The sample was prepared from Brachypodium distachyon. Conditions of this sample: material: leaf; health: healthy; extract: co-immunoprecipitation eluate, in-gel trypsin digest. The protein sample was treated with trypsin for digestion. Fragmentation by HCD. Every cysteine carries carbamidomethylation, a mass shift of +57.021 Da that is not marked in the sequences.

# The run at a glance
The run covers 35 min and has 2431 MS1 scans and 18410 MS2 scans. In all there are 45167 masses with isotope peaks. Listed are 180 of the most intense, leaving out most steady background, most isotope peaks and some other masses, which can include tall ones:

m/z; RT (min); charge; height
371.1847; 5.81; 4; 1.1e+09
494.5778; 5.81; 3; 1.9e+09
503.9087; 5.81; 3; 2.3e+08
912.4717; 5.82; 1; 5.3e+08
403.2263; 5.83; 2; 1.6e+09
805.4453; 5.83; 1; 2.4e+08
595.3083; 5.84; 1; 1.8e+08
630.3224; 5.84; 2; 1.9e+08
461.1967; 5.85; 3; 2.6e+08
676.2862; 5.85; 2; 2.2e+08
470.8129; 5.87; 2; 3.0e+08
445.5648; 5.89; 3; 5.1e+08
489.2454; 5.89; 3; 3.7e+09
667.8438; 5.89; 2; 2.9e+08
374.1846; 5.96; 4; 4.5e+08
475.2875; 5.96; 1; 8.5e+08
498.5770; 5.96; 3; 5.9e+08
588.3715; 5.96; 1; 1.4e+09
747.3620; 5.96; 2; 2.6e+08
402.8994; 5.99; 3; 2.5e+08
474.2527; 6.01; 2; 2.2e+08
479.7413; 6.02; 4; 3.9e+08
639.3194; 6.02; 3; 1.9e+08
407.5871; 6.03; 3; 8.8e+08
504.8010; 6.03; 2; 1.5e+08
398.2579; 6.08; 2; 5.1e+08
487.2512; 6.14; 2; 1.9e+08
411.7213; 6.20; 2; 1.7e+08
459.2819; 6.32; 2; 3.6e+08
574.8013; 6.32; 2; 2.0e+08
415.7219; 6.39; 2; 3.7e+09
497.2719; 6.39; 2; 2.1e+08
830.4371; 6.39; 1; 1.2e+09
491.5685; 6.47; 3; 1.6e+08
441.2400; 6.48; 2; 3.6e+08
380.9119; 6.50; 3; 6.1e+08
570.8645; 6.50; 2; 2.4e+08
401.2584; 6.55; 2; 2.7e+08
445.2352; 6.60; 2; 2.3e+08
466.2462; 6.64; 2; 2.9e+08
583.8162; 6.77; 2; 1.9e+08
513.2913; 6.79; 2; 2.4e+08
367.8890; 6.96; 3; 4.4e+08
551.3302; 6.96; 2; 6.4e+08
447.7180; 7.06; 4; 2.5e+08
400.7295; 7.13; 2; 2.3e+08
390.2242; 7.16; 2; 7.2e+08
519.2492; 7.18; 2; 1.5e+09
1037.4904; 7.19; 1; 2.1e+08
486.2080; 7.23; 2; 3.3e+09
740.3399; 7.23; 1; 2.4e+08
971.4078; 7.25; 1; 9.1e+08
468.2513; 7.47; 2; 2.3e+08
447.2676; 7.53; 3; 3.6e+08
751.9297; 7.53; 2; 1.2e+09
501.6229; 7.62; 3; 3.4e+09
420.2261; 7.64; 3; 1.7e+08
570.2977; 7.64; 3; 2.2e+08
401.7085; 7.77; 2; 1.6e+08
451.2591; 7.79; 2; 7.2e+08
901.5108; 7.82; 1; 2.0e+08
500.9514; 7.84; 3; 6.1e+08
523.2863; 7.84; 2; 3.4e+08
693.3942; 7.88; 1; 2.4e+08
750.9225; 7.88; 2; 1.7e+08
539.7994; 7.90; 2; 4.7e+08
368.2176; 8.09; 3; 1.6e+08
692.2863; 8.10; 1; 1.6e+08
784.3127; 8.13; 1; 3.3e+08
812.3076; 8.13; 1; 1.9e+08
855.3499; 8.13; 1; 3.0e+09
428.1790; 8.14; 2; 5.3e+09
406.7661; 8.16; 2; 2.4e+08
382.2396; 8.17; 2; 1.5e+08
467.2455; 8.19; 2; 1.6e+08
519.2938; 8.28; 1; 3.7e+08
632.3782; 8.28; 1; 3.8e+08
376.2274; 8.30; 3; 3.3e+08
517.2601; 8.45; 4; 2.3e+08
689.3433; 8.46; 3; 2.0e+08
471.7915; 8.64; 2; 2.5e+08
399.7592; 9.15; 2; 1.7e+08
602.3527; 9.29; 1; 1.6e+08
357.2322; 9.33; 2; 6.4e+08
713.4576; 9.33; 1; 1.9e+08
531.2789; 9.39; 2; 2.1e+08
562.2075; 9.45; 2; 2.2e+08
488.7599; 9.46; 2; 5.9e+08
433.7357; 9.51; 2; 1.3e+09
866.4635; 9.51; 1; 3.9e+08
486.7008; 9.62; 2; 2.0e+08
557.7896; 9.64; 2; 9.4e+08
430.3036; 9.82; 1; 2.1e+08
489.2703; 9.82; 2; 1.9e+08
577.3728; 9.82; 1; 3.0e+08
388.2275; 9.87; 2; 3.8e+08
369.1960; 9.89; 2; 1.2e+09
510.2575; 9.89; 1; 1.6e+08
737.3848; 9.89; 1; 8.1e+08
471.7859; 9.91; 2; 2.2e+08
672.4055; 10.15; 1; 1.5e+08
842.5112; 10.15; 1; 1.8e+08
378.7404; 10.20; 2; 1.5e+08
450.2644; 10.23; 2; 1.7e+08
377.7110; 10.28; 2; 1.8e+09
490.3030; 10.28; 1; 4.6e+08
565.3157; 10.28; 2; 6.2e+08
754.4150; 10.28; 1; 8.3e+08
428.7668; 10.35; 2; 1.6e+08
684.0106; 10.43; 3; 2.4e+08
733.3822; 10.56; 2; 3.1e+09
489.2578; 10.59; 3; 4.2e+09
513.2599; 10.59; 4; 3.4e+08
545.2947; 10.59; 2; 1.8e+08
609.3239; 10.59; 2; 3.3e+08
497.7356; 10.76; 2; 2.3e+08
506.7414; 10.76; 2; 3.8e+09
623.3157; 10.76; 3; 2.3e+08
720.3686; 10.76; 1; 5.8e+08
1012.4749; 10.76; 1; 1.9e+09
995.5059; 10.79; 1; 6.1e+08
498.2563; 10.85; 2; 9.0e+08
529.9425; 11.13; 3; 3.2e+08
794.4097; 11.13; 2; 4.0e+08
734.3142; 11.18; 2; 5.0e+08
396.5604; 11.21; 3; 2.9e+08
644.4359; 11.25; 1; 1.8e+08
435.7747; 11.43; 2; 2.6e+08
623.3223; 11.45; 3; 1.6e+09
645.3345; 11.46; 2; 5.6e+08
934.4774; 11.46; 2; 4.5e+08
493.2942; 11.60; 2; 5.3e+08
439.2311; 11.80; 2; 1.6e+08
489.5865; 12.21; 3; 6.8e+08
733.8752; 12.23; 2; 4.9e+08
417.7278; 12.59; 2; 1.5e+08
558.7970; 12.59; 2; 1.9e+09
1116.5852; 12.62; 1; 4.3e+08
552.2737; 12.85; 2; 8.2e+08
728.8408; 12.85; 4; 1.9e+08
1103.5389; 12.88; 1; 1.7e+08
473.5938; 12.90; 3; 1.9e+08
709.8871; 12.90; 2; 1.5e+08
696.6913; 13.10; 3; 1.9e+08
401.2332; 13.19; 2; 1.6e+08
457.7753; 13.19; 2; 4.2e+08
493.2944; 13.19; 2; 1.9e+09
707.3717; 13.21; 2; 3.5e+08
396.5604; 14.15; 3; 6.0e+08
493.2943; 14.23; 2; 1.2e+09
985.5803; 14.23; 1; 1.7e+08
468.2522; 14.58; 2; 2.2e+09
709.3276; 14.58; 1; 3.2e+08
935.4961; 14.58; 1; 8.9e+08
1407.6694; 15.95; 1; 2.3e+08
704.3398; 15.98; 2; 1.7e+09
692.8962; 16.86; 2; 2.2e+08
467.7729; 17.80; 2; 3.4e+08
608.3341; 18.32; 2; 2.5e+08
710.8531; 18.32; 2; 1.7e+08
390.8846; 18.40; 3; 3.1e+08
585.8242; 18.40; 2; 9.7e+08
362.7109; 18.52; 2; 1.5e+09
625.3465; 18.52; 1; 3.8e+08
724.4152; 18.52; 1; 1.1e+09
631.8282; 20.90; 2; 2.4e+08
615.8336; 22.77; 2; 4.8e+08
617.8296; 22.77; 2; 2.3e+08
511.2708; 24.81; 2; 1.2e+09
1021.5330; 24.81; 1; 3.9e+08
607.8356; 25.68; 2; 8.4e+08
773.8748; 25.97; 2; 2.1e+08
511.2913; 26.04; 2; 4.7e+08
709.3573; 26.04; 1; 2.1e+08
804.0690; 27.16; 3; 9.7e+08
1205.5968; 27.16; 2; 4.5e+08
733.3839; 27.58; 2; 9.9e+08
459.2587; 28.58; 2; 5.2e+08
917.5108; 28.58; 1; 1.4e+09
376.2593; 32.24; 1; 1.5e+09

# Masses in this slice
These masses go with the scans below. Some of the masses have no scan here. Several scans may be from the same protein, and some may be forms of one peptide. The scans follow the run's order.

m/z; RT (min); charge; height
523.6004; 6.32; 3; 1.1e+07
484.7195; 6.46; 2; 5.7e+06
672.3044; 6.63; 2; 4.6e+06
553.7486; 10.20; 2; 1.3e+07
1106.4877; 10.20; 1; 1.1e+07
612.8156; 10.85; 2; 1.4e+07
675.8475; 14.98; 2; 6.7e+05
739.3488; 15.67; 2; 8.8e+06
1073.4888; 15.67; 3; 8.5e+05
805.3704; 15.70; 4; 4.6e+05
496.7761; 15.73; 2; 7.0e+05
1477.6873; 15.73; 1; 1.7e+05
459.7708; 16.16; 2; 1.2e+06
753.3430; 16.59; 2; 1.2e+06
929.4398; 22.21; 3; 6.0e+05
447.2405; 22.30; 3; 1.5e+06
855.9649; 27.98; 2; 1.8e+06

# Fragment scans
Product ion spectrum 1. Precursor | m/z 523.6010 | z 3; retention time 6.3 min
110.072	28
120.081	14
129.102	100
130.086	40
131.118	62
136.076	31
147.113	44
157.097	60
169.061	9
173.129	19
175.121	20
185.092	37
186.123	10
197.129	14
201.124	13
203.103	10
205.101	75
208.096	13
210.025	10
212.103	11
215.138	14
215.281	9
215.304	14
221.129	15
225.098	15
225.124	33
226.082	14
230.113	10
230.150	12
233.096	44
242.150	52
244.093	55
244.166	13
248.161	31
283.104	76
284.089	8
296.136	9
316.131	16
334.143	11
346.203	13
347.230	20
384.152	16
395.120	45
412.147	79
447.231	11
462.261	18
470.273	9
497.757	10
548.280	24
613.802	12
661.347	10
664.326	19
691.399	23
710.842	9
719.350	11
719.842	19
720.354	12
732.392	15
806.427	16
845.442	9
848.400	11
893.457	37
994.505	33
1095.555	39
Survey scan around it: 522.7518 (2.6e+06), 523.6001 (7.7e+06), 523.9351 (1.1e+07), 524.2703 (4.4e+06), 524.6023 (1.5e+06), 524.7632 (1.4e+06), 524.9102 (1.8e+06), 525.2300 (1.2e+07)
Peptide candidates: {"IQTMTTSDTKDVTK": "almost certain, 99%"}
Explained peaks:
mz,ion
129.102,y1-18
242.150,b2
147.113,y1
130.086,y1-17
1095.555,y10
893.457,y8
225.124,b2-17
994.505,y9
248.161,y2
548.280,y10^2
691.399,y6
347.230,y3
664.326,y12^2
719.842,y13-17^2
462.261,y4
806.427,y7
316.131,int. TMT-18
346.203,y6^2
230.150,y2-18
613.802,y11^2
719.350,y13-18^2
447.231,y8^2
334.143,int. TMT
497.757,y9^2

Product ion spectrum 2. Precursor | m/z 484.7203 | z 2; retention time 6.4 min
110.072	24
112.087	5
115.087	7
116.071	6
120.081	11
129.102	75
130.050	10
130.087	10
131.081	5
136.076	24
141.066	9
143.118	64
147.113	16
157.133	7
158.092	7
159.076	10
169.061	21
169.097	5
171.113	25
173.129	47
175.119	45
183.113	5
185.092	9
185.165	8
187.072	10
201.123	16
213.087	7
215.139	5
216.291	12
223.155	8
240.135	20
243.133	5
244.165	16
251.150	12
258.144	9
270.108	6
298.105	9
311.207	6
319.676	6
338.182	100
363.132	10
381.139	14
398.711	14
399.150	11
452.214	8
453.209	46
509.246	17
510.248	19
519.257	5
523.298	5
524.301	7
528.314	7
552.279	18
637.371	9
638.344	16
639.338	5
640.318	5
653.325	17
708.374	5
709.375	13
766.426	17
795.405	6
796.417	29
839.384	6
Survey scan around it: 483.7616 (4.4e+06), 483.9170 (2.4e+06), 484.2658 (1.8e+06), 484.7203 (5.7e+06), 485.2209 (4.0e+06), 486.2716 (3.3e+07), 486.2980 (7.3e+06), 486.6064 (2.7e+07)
Peptide candidates: {"EGETVDYR": "almost certain, 99%"}
Explained peaks:
mz,ion
338.182,y2
453.209,y3
175.119,y1
136.076,imm. Y
169.061,b2-18
552.279,y4
653.325,y5
399.150,b4-18
159.076,a2
187.072,b2
298.105,b3-18
158.092,y1-17
839.384,y7
112.087,imm. R-17

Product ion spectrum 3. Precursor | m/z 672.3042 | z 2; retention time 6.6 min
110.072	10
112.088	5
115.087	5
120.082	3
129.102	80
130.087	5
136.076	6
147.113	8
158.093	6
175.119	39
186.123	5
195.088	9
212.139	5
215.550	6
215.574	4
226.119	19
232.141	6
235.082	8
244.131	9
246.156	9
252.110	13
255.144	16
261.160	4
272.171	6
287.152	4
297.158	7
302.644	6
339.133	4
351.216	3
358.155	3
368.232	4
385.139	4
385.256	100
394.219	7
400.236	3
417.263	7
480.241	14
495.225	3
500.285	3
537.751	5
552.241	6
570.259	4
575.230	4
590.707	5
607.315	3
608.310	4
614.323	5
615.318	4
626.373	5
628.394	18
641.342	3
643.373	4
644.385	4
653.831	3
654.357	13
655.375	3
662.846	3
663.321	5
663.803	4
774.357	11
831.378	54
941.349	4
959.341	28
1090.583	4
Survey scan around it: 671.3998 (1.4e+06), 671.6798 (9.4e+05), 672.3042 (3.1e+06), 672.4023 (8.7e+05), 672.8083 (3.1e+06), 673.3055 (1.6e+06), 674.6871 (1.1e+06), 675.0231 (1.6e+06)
Peptide candidates: {"(pyro)-QSADKGCNDPIR": "almost certain, 99%"}
Explained peaks:
mz,ion
385.256,y3
831.378,y7
175.119,y1
959.341,b9
480.241,y8^2
774.357,y6
244.131,int. DK
552.241,b6-18
158.093,y1-17
537.751,y9^2
186.123,int. KG
614.323,y5
112.088,imm. R-17
570.259,b6
663.803,precursor-17^2
368.232,y3-17
941.349,b9-18
385.139,b4
495.225,b5-18
500.285,y4

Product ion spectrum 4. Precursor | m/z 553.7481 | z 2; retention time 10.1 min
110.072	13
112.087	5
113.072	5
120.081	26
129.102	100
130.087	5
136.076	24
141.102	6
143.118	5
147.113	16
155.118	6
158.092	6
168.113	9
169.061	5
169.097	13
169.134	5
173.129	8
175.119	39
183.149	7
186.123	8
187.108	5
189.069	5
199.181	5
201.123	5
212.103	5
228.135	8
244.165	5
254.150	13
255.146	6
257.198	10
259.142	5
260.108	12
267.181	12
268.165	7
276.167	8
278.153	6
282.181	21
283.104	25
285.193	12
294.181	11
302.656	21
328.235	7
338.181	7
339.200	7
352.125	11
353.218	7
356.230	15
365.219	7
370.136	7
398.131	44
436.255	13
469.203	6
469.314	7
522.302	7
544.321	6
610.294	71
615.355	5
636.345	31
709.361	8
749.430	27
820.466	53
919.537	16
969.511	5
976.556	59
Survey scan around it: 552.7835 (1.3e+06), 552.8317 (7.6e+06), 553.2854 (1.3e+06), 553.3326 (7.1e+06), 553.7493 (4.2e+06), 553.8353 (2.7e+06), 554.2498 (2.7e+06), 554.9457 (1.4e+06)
Peptide candidates: {"(pyro)-QGNDVGSQYR": "almost certain, 99%"}
Explained peaks:
mz,ion
610.294,y5
398.131,b4
175.119,y1
283.104,b3
136.076,imm. Y
709.361,y6
338.181,y2
370.136,a4
158.092,y1-17
169.061,b2
112.087,imm. R-17
Likely also present: KGVAINFVTR, 2+, precursor 552.83. Ions: b2 186.123, y2 276.167, b3 285.193, b4 356.230, b5 469.314, y4 522.302, y5 636.345, y6 749.430, y7 820.466, y8 919.537, y9 976.556

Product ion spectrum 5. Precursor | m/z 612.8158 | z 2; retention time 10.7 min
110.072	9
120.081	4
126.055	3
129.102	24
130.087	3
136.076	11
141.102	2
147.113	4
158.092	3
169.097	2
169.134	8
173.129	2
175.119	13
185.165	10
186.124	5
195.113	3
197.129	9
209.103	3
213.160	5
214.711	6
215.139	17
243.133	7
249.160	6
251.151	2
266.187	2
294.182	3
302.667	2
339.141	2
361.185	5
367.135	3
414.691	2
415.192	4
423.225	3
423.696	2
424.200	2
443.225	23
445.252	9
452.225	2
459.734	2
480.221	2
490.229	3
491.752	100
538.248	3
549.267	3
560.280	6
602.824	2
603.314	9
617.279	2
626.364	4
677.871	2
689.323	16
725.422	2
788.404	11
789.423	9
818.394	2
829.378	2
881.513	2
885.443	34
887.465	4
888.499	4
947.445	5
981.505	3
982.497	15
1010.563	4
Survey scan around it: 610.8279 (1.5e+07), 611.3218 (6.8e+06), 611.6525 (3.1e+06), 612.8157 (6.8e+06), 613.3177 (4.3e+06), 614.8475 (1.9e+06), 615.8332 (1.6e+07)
Peptide candidates: {"ELPPVEDAQAR": "almost certain, 99%"}
Explained peaks:
mz,ion
491.752,y9^2
885.443,y8
443.225,y8^2
215.139,a2
689.323,y6
982.497,y9
175.119,y1
445.252,y4
197.129,int. PV
169.134,int. PV-28
243.133,b2
560.280,y5
538.248,int. PPVED
294.182,int. PPV
158.092,y1-17
195.113,int. PP
423.225,int. PPVE

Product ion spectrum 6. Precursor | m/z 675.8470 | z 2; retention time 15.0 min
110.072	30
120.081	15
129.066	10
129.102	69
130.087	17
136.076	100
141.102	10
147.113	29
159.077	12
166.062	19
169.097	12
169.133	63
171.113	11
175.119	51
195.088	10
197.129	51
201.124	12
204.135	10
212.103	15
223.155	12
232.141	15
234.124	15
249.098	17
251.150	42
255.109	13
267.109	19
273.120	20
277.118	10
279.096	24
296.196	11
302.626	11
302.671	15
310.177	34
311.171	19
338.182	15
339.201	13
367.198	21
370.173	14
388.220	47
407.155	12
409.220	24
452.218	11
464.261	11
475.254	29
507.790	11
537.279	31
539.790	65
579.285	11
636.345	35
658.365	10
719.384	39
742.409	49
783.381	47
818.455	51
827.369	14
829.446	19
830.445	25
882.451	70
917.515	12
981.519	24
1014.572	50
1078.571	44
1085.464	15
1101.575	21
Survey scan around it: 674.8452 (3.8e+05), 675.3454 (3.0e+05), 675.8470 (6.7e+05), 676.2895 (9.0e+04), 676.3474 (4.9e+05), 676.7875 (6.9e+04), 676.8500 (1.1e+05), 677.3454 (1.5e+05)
Peptide candidates: {"ASNPVVM(ox)VQAYR": "almost certain, 99%"}
Explained peaks:
mz,ion
136.076,imm. Y
882.451,y7
539.790,y9^2
818.455,y7-64
175.119,y1
1014.572,y9-64
783.381,y6
1078.571,y9
719.384,y6-64
636.345,y5
537.279,y4
981.519,y8
409.220,y3
273.120,b3
311.171,int. NPV
338.182,y2
370.173,b4
255.109,b3-18
917.515,y8-64
159.077,b2
452.218,b5-17
296.196,int. PVV
507.790,y9-64^2

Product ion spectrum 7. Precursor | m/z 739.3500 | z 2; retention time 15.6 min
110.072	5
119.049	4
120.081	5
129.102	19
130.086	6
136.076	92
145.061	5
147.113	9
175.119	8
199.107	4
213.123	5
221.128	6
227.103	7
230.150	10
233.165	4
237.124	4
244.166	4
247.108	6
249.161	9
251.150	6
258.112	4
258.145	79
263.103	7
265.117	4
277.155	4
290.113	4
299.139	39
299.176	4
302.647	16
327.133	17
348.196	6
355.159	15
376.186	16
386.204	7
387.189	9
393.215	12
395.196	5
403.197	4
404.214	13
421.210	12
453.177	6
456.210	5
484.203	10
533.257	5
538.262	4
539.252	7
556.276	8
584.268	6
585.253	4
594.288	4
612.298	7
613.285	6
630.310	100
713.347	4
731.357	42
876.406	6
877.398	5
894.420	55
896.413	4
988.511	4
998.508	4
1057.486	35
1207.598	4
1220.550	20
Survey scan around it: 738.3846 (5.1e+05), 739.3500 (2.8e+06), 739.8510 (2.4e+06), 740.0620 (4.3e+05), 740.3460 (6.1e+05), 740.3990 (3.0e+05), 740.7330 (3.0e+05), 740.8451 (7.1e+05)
Peptide candidates: {"SGIYYYTPEQEK": "almost certain, 99%"}
Explained peaks:
mz,ion
630.310,y5
136.076,imm. Y
258.145,b3
894.420,y7
731.357,y6
299.139,int. YY-28
1057.486,y8
1220.550,y9
129.102,y1-18
327.133,int. YY
355.159,int. PEQ
404.214,y3
393.215,a4
421.210,b4
230.150,a3
484.203,int. PEQE
249.161,int. IY-28
147.113,y1
387.189,y3-17
556.276,a5
386.204,y3-18
227.103,int. PE
612.298,y5-18
247.108,int. YT-18
613.285,y5-17
876.406,y7-18
584.268,b5
130.086,y1-17
456.210,int. TPEQ
877.398,y7-17
145.061,b2
533.257,y4
713.347,y6-18
277.155,int. IY
265.117,int. YT
237.124,int. YT-28
199.107,int. TP
403.197,b4-18

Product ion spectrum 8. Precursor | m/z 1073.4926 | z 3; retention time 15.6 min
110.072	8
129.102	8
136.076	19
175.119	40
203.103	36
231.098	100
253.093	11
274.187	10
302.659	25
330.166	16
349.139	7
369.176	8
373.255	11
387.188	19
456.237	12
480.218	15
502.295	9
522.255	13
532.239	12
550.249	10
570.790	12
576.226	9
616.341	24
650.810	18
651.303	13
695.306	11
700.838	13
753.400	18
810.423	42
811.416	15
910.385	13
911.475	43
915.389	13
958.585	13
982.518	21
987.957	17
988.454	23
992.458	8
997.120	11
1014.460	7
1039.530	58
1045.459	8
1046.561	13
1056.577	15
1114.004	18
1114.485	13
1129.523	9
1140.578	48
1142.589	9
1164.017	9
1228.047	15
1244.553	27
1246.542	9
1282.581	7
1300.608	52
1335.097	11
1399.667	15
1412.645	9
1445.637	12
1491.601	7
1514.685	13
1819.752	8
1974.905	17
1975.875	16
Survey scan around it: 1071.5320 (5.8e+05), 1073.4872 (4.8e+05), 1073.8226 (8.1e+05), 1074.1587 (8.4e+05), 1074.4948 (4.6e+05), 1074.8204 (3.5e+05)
Peptide candidates: {"TEVGYSQGAVHDPAYEDVCTGATGHNEVVR": "almost certain, 99%"}
Explained peaks:
mz,ion
231.098,b2
1039.530,y10
1300.608,y12
1140.578,y11
911.475,y8
810.423,y7
175.119,y1
203.103,a2
1244.553,b12
616.341,y5
988.454,y18^2 isotope
982.518,y9
136.076,imm. Y
387.188,b4
753.400,y6
1114.004,y20^2
650.810,y12^2
987.957,y18^2
1974.905,y18
330.166,b3
1399.667,y13
480.218,int. HNEV
910.385,b17^2
1514.685,y14
522.255,a5
570.790,y11^2
532.239,b5-18
456.237,y8^2
253.093,int. HD
373.255,y3
1335.097,y25^2
550.249,b5
274.187,y2
502.295,y4
1129.523,b11
1412.645,b14
576.226,int. PAYED
369.176,b4-18
1045.459,y19^2
1819.752,b17
992.458,b10
110.072,imm. H
1282.581,y12-18

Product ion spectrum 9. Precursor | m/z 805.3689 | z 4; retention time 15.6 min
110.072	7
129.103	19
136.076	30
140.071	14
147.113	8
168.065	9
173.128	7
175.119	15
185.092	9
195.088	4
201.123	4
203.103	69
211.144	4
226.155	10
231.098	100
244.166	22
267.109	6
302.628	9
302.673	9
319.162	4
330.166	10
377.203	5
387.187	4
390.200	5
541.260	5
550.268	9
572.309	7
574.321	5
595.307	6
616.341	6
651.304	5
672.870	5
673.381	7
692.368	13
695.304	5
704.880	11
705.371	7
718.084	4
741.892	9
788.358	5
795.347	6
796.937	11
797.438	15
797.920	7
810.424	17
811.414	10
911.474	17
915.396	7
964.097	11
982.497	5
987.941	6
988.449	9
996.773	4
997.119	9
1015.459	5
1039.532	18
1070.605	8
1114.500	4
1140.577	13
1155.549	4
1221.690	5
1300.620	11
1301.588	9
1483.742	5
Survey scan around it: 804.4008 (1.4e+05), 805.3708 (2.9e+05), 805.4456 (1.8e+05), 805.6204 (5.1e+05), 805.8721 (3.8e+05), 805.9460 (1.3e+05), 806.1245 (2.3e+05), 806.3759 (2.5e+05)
Same neutral mass as scan 8, at another charge and at about the same time. Shared peaks include that scan's y5, y7, y8, y9, y10, y11, y12 and y18^2.
Peptide candidates: {"TEVGYSQGAVHDPAYEDVCTGATGHNEVVR": "highly likely, 90%"}
Explained peaks:
mz,ion
231.098,b2
203.103,a2
136.076,imm. Y
1039.532,y10
810.424,y7
911.474,y8
175.119,y1
1140.577,y11
1300.620,y12
330.166,b3
988.449,y18^2 isotope
110.072,imm. H
616.341,y5
987.941,y18^2
377.203,y6^2
788.358,b15^2
982.497,y9
1015.459,b29^3
195.088,int. GH
387.187,b4

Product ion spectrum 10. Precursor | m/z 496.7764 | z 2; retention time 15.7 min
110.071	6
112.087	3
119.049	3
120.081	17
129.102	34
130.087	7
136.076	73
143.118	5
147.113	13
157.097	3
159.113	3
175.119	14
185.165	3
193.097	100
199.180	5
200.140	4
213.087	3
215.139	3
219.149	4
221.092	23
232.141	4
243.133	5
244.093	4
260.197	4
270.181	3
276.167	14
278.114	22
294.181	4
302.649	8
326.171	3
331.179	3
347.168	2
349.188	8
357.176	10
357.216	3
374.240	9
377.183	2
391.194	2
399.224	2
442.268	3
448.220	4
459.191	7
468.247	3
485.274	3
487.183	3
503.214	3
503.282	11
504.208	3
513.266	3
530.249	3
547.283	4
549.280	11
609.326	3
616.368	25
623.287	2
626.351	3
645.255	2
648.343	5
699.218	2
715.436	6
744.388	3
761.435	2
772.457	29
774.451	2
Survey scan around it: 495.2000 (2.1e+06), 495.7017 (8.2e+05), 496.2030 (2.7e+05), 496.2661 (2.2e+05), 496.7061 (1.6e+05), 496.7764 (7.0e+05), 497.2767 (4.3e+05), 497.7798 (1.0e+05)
Peptide candidates: {"GYGVIENIK": "almost certain, 99%"}
Explained peaks:
mz,ion
193.097,a2
136.076,imm. Y
129.102,y1-18
772.457,y7
616.368,y5
221.092,b2
278.114,b3
147.113,y1
503.282,y4
357.176,int. IEN
374.240,y3
349.188,a4
130.087,y1-17
715.436,y6
243.133,int. IE
260.197,y2
244.093,int. EN
215.139,int. IE-28
485.274,y4-18
157.097,int. GV
270.181,int. GVI
357.216,y3-17
377.183,b4
399.224,int. GVIE

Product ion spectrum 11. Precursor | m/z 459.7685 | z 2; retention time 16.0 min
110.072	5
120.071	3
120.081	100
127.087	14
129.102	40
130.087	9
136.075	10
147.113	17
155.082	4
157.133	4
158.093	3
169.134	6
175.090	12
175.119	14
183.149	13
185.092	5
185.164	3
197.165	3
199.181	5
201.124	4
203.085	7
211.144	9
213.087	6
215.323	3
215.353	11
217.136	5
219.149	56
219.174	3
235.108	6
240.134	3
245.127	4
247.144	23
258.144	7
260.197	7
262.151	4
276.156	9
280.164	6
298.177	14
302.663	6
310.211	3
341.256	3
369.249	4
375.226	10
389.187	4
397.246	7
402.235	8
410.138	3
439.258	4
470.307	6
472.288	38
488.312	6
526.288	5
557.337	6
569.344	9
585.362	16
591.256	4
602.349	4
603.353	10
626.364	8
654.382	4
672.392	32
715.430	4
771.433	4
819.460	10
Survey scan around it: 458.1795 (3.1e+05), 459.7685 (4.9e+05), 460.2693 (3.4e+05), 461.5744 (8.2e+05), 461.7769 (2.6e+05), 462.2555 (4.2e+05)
Peptide candidates: {"VFSPLVEK": "almost certain, 99%"}
Explained peaks:
mz,ion
120.081,imm. F
219.149,a2
129.102,y1-18
672.392,y6
247.144,b2
147.113,y1
585.362,y5
298.177,int. SPL
183.149,int. PL-28
375.226,y3
819.460,y7
276.156,y2
211.144,int. PL
130.087,y1-17
258.144,y2-18
397.246,int. SPLV
280.164,int. SPL-18
235.108,int. FS
488.312,y4
185.092,int. SP
439.258,int. PLVE
654.382,y6-18
310.211,int. PLV
Likely also present: KVLFDM(ox)GPPISR, 3+, precursor 459.25. Ions: y1 175.119, y2 262.151, b3 341.256, y4 472.288, y5 569.344, b5 603.353, y6 626.364

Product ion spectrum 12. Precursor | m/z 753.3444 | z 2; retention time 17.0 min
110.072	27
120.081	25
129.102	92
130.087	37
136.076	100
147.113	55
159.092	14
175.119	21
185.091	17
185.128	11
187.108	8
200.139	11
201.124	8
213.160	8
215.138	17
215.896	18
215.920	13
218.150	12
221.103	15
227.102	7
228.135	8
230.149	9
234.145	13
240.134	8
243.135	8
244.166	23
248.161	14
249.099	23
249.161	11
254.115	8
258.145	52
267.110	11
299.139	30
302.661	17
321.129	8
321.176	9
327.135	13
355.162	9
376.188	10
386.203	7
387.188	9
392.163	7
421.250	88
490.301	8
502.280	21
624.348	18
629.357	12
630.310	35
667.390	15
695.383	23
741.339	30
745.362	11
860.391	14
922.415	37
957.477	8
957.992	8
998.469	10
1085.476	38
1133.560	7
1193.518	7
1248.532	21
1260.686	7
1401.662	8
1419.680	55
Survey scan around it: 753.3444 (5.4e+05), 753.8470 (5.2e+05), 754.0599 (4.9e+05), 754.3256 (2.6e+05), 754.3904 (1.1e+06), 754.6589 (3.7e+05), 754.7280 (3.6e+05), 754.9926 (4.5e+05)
Peptide candidates: {"SGIYYYT(fo)PEQEK": "about even, 40%"}
Explained peaks:
mz,ion
136.076,imm. Y
129.102,y1-18
147.113,y1
258.145,b3
1085.476,y8
130.087,y1-17
922.415,y7
630.310,y5
741.339,y6-18
1248.532,y9
355.162,int. PEQ
230.149,a3
387.188,y3-17
240.134,b3-18
386.203,y3-18

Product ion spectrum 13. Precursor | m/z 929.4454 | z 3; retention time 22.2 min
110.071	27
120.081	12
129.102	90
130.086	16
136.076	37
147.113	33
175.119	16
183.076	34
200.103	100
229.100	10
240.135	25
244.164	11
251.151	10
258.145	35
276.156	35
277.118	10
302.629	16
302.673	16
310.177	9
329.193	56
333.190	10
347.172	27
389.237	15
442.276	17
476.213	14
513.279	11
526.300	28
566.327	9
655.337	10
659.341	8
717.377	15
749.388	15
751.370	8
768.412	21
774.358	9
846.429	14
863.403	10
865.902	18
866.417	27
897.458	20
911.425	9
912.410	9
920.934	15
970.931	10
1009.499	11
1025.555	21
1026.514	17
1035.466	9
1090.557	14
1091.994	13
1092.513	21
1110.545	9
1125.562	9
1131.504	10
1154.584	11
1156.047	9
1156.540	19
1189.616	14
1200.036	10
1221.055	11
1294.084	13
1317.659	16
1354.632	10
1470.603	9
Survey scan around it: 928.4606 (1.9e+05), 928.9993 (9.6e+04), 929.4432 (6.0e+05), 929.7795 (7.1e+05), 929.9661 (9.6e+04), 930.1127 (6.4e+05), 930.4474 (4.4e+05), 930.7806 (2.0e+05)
Peptide candidates: {"AQFEKLEYTEDDYEKELEHIEK": "almost certain, 99%"}
Explained peaks:
mz,ion
200.103,b2
129.102,y1-18
136.076,imm. Y
258.145,y2-18
276.156,y2
183.076,b2-17
147.113,y1
526.300,y4
110.071,imm. H
347.172,b3
1025.555,y8
1092.513,b9-18
768.412,y6
897.458,y7
1156.540,y18^2 isotope
1317.659,y10
130.086,y1-17
389.237,y3
717.377,b6
846.429,b7
476.213,b4
1294.084,y20^2
1091.994,y17^2
120.081,imm. F
1154.584,y9
1009.499,b8
513.279,y8^2
1354.632,b11
970.931,y15^2
655.337,y5
277.118,int. FE
251.151,int. HI
1035.466,y16^2
1156.047,y18^2
774.358,y12^2
1110.545,b9
659.341,y10^2

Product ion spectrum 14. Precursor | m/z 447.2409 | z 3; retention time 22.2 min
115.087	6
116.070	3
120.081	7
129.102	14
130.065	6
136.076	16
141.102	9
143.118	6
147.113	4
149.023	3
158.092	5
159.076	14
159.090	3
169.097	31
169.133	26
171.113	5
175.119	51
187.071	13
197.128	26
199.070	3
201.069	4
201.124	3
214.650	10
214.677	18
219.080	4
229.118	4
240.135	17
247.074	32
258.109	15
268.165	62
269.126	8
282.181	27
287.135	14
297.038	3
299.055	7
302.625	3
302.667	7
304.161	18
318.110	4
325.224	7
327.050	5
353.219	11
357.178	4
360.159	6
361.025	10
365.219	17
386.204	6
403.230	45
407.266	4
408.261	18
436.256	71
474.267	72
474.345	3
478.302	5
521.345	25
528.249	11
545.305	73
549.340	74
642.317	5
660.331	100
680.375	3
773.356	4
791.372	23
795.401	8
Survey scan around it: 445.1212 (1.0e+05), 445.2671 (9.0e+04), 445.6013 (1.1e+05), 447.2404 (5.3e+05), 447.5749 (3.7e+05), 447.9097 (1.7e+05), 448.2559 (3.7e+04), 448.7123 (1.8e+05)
Peptide candidates: not identified

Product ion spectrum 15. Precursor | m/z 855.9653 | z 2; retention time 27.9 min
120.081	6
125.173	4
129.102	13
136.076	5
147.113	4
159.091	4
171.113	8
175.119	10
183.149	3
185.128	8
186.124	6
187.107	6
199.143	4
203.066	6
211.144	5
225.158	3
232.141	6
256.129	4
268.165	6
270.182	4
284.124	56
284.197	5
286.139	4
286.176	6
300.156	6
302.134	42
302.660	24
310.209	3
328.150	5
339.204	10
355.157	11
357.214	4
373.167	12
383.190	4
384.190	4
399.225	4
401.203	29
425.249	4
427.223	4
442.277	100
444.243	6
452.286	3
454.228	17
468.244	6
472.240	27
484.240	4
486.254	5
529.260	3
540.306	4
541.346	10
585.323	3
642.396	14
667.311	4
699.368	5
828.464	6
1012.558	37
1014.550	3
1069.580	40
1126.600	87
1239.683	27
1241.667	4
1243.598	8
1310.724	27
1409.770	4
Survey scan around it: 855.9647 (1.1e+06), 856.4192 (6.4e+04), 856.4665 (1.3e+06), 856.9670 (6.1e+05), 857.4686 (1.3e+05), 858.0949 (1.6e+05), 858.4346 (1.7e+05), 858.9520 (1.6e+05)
Peptide candidates: {"DSVVALGGPSWTVPLGR": "almost certain, 99%"}
Explained peaks:
mz,ion
442.277,y4
1126.600,y11
284.124,b3-18
302.134,b3
1069.580,y10
1012.558,y9
401.203,b4
1310.724,y13
1239.683,y12
472.240,b5
454.228,b5-18
642.396,y6
541.346,y5
175.119,y1
185.128,int. AL
171.113,int. VA
187.107,int. SV
268.165,int. PLG
232.141,y2
203.066,b2
286.176,int. SVV
444.243,a5
699.368,b8
284.197,int. VAL
211.144,int. PL
425.249,y4-17
199.143,int. VV
159.091,imm. W
383.190,b4-18
357.214,int. SVVA
270.182,int. VVA
183.149,int. PL-28
585.323,b6

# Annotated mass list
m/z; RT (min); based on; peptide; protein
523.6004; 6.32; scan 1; IQTMTTSDTKDVTK; 4-hydroxy-3-methylbut-2-en-1-yl diphosphate synthase (ferredoxin), chloroplastic (I1IBC3)
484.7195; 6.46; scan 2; EGETVDYR; 4-hydroxy-3-methylbut-2-en-1-yl diphosphate synthase (ferredoxin), chloroplastic (I1IBC3)
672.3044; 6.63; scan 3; (pyro)-QSADKGCNDPIR; peptide-methionine (S)-S-oxide reductase (A0A0Q3HWK4)
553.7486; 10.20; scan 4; (pyro)-QGNDVGSQYR; peptide-methionine (S)-S-oxide reductase (A0A0Q3HWK4)
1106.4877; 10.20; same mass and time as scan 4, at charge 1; (pyro)-QGNDVGSQYR; peptide-methionine (S)-S-oxide reductase (A0A0Q3HWK4)
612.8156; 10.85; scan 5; ELPPVEDAQAR; 4-hydroxy-3-methylbut-2-en-1-yl diphosphate synthase (ferredoxin), chloroplastic (I1IBC3)
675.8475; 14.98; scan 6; ASNPVVM(ox)VQAYR; 4-hydroxy-3-methylbut-2-en-1-yl diphosphate synthase (ferredoxin), chloroplastic (I1IBC3)
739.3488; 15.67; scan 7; SGIYYYTPEQEK; peptide-methionine (S)-S-oxide reductase (A0A0Q3HWK4)
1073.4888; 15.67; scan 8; TEVGYSQGAVHDPAYEDVCTGATGHNEVVR; peptide-methionine (S)-S-oxide reductase (A0A0Q3HWK4)
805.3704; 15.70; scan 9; TEVGYSQGAVHDPAYEDVCTGATGHNEVVR; peptide-methionine (S)-S-oxide reductase (A0A0Q3HWK4)
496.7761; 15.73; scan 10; GYGVIENIK; Peroxidase (I1GR63)
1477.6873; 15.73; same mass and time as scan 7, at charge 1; SGIYYYTPEQEK; peptide-methionine (S)-S-oxide reductase (A0A0Q3HWK4)
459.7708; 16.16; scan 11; VFSPLVEK; 4-hydroxy-3-methylbut-2-en-1-yl diphosphate synthase (ferredoxin), chloroplastic (I1IBC3)
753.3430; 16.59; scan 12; SGIYYYT(fo)PEQEK (only a guess); peptide-methionine (S)-S-oxide reductase (A0A0Q3HWK4), if the peptide is right
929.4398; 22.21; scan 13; AQFEKLEYTEDDYEKELEHIEK; 4-hydroxy-3-methylbut-2-en-1-yl diphosphate synthase (ferredoxin), chloroplastic (I1IBC3)
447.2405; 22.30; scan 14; unlabelled; -
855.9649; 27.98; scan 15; DSVVALGGPSWTVPLGR; Peroxidase (I1GR63)

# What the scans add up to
- Scans 1, 2, 5, 6, 11 and 13: 6 peptides of 4-hydroxy-3-methylbut-2-en-1-yl diphosphate synthase (ferredoxin), chloroplastic (LOC100838320, I1IBC3). These scans cover residues 108-121, 199-228, 285-296, 401-408 and 459-469 of its 744 residues.
- Scans 3, 4, 7, 8 and 9: 4 peptides of peptide-methionine (S)-S-oxide reductase (LOC100824310, A0A0Q3HWK4). These scans cover residues 117-146, 175-196 and 244-255 of its 258 residues. Scan 12 may belong here too.
- Scans 10 and 15: 2 peptides of Peroxidase (LOC100833944, I1GR63). These scans cover residues 95-103 and 126-142 of its 317 residues.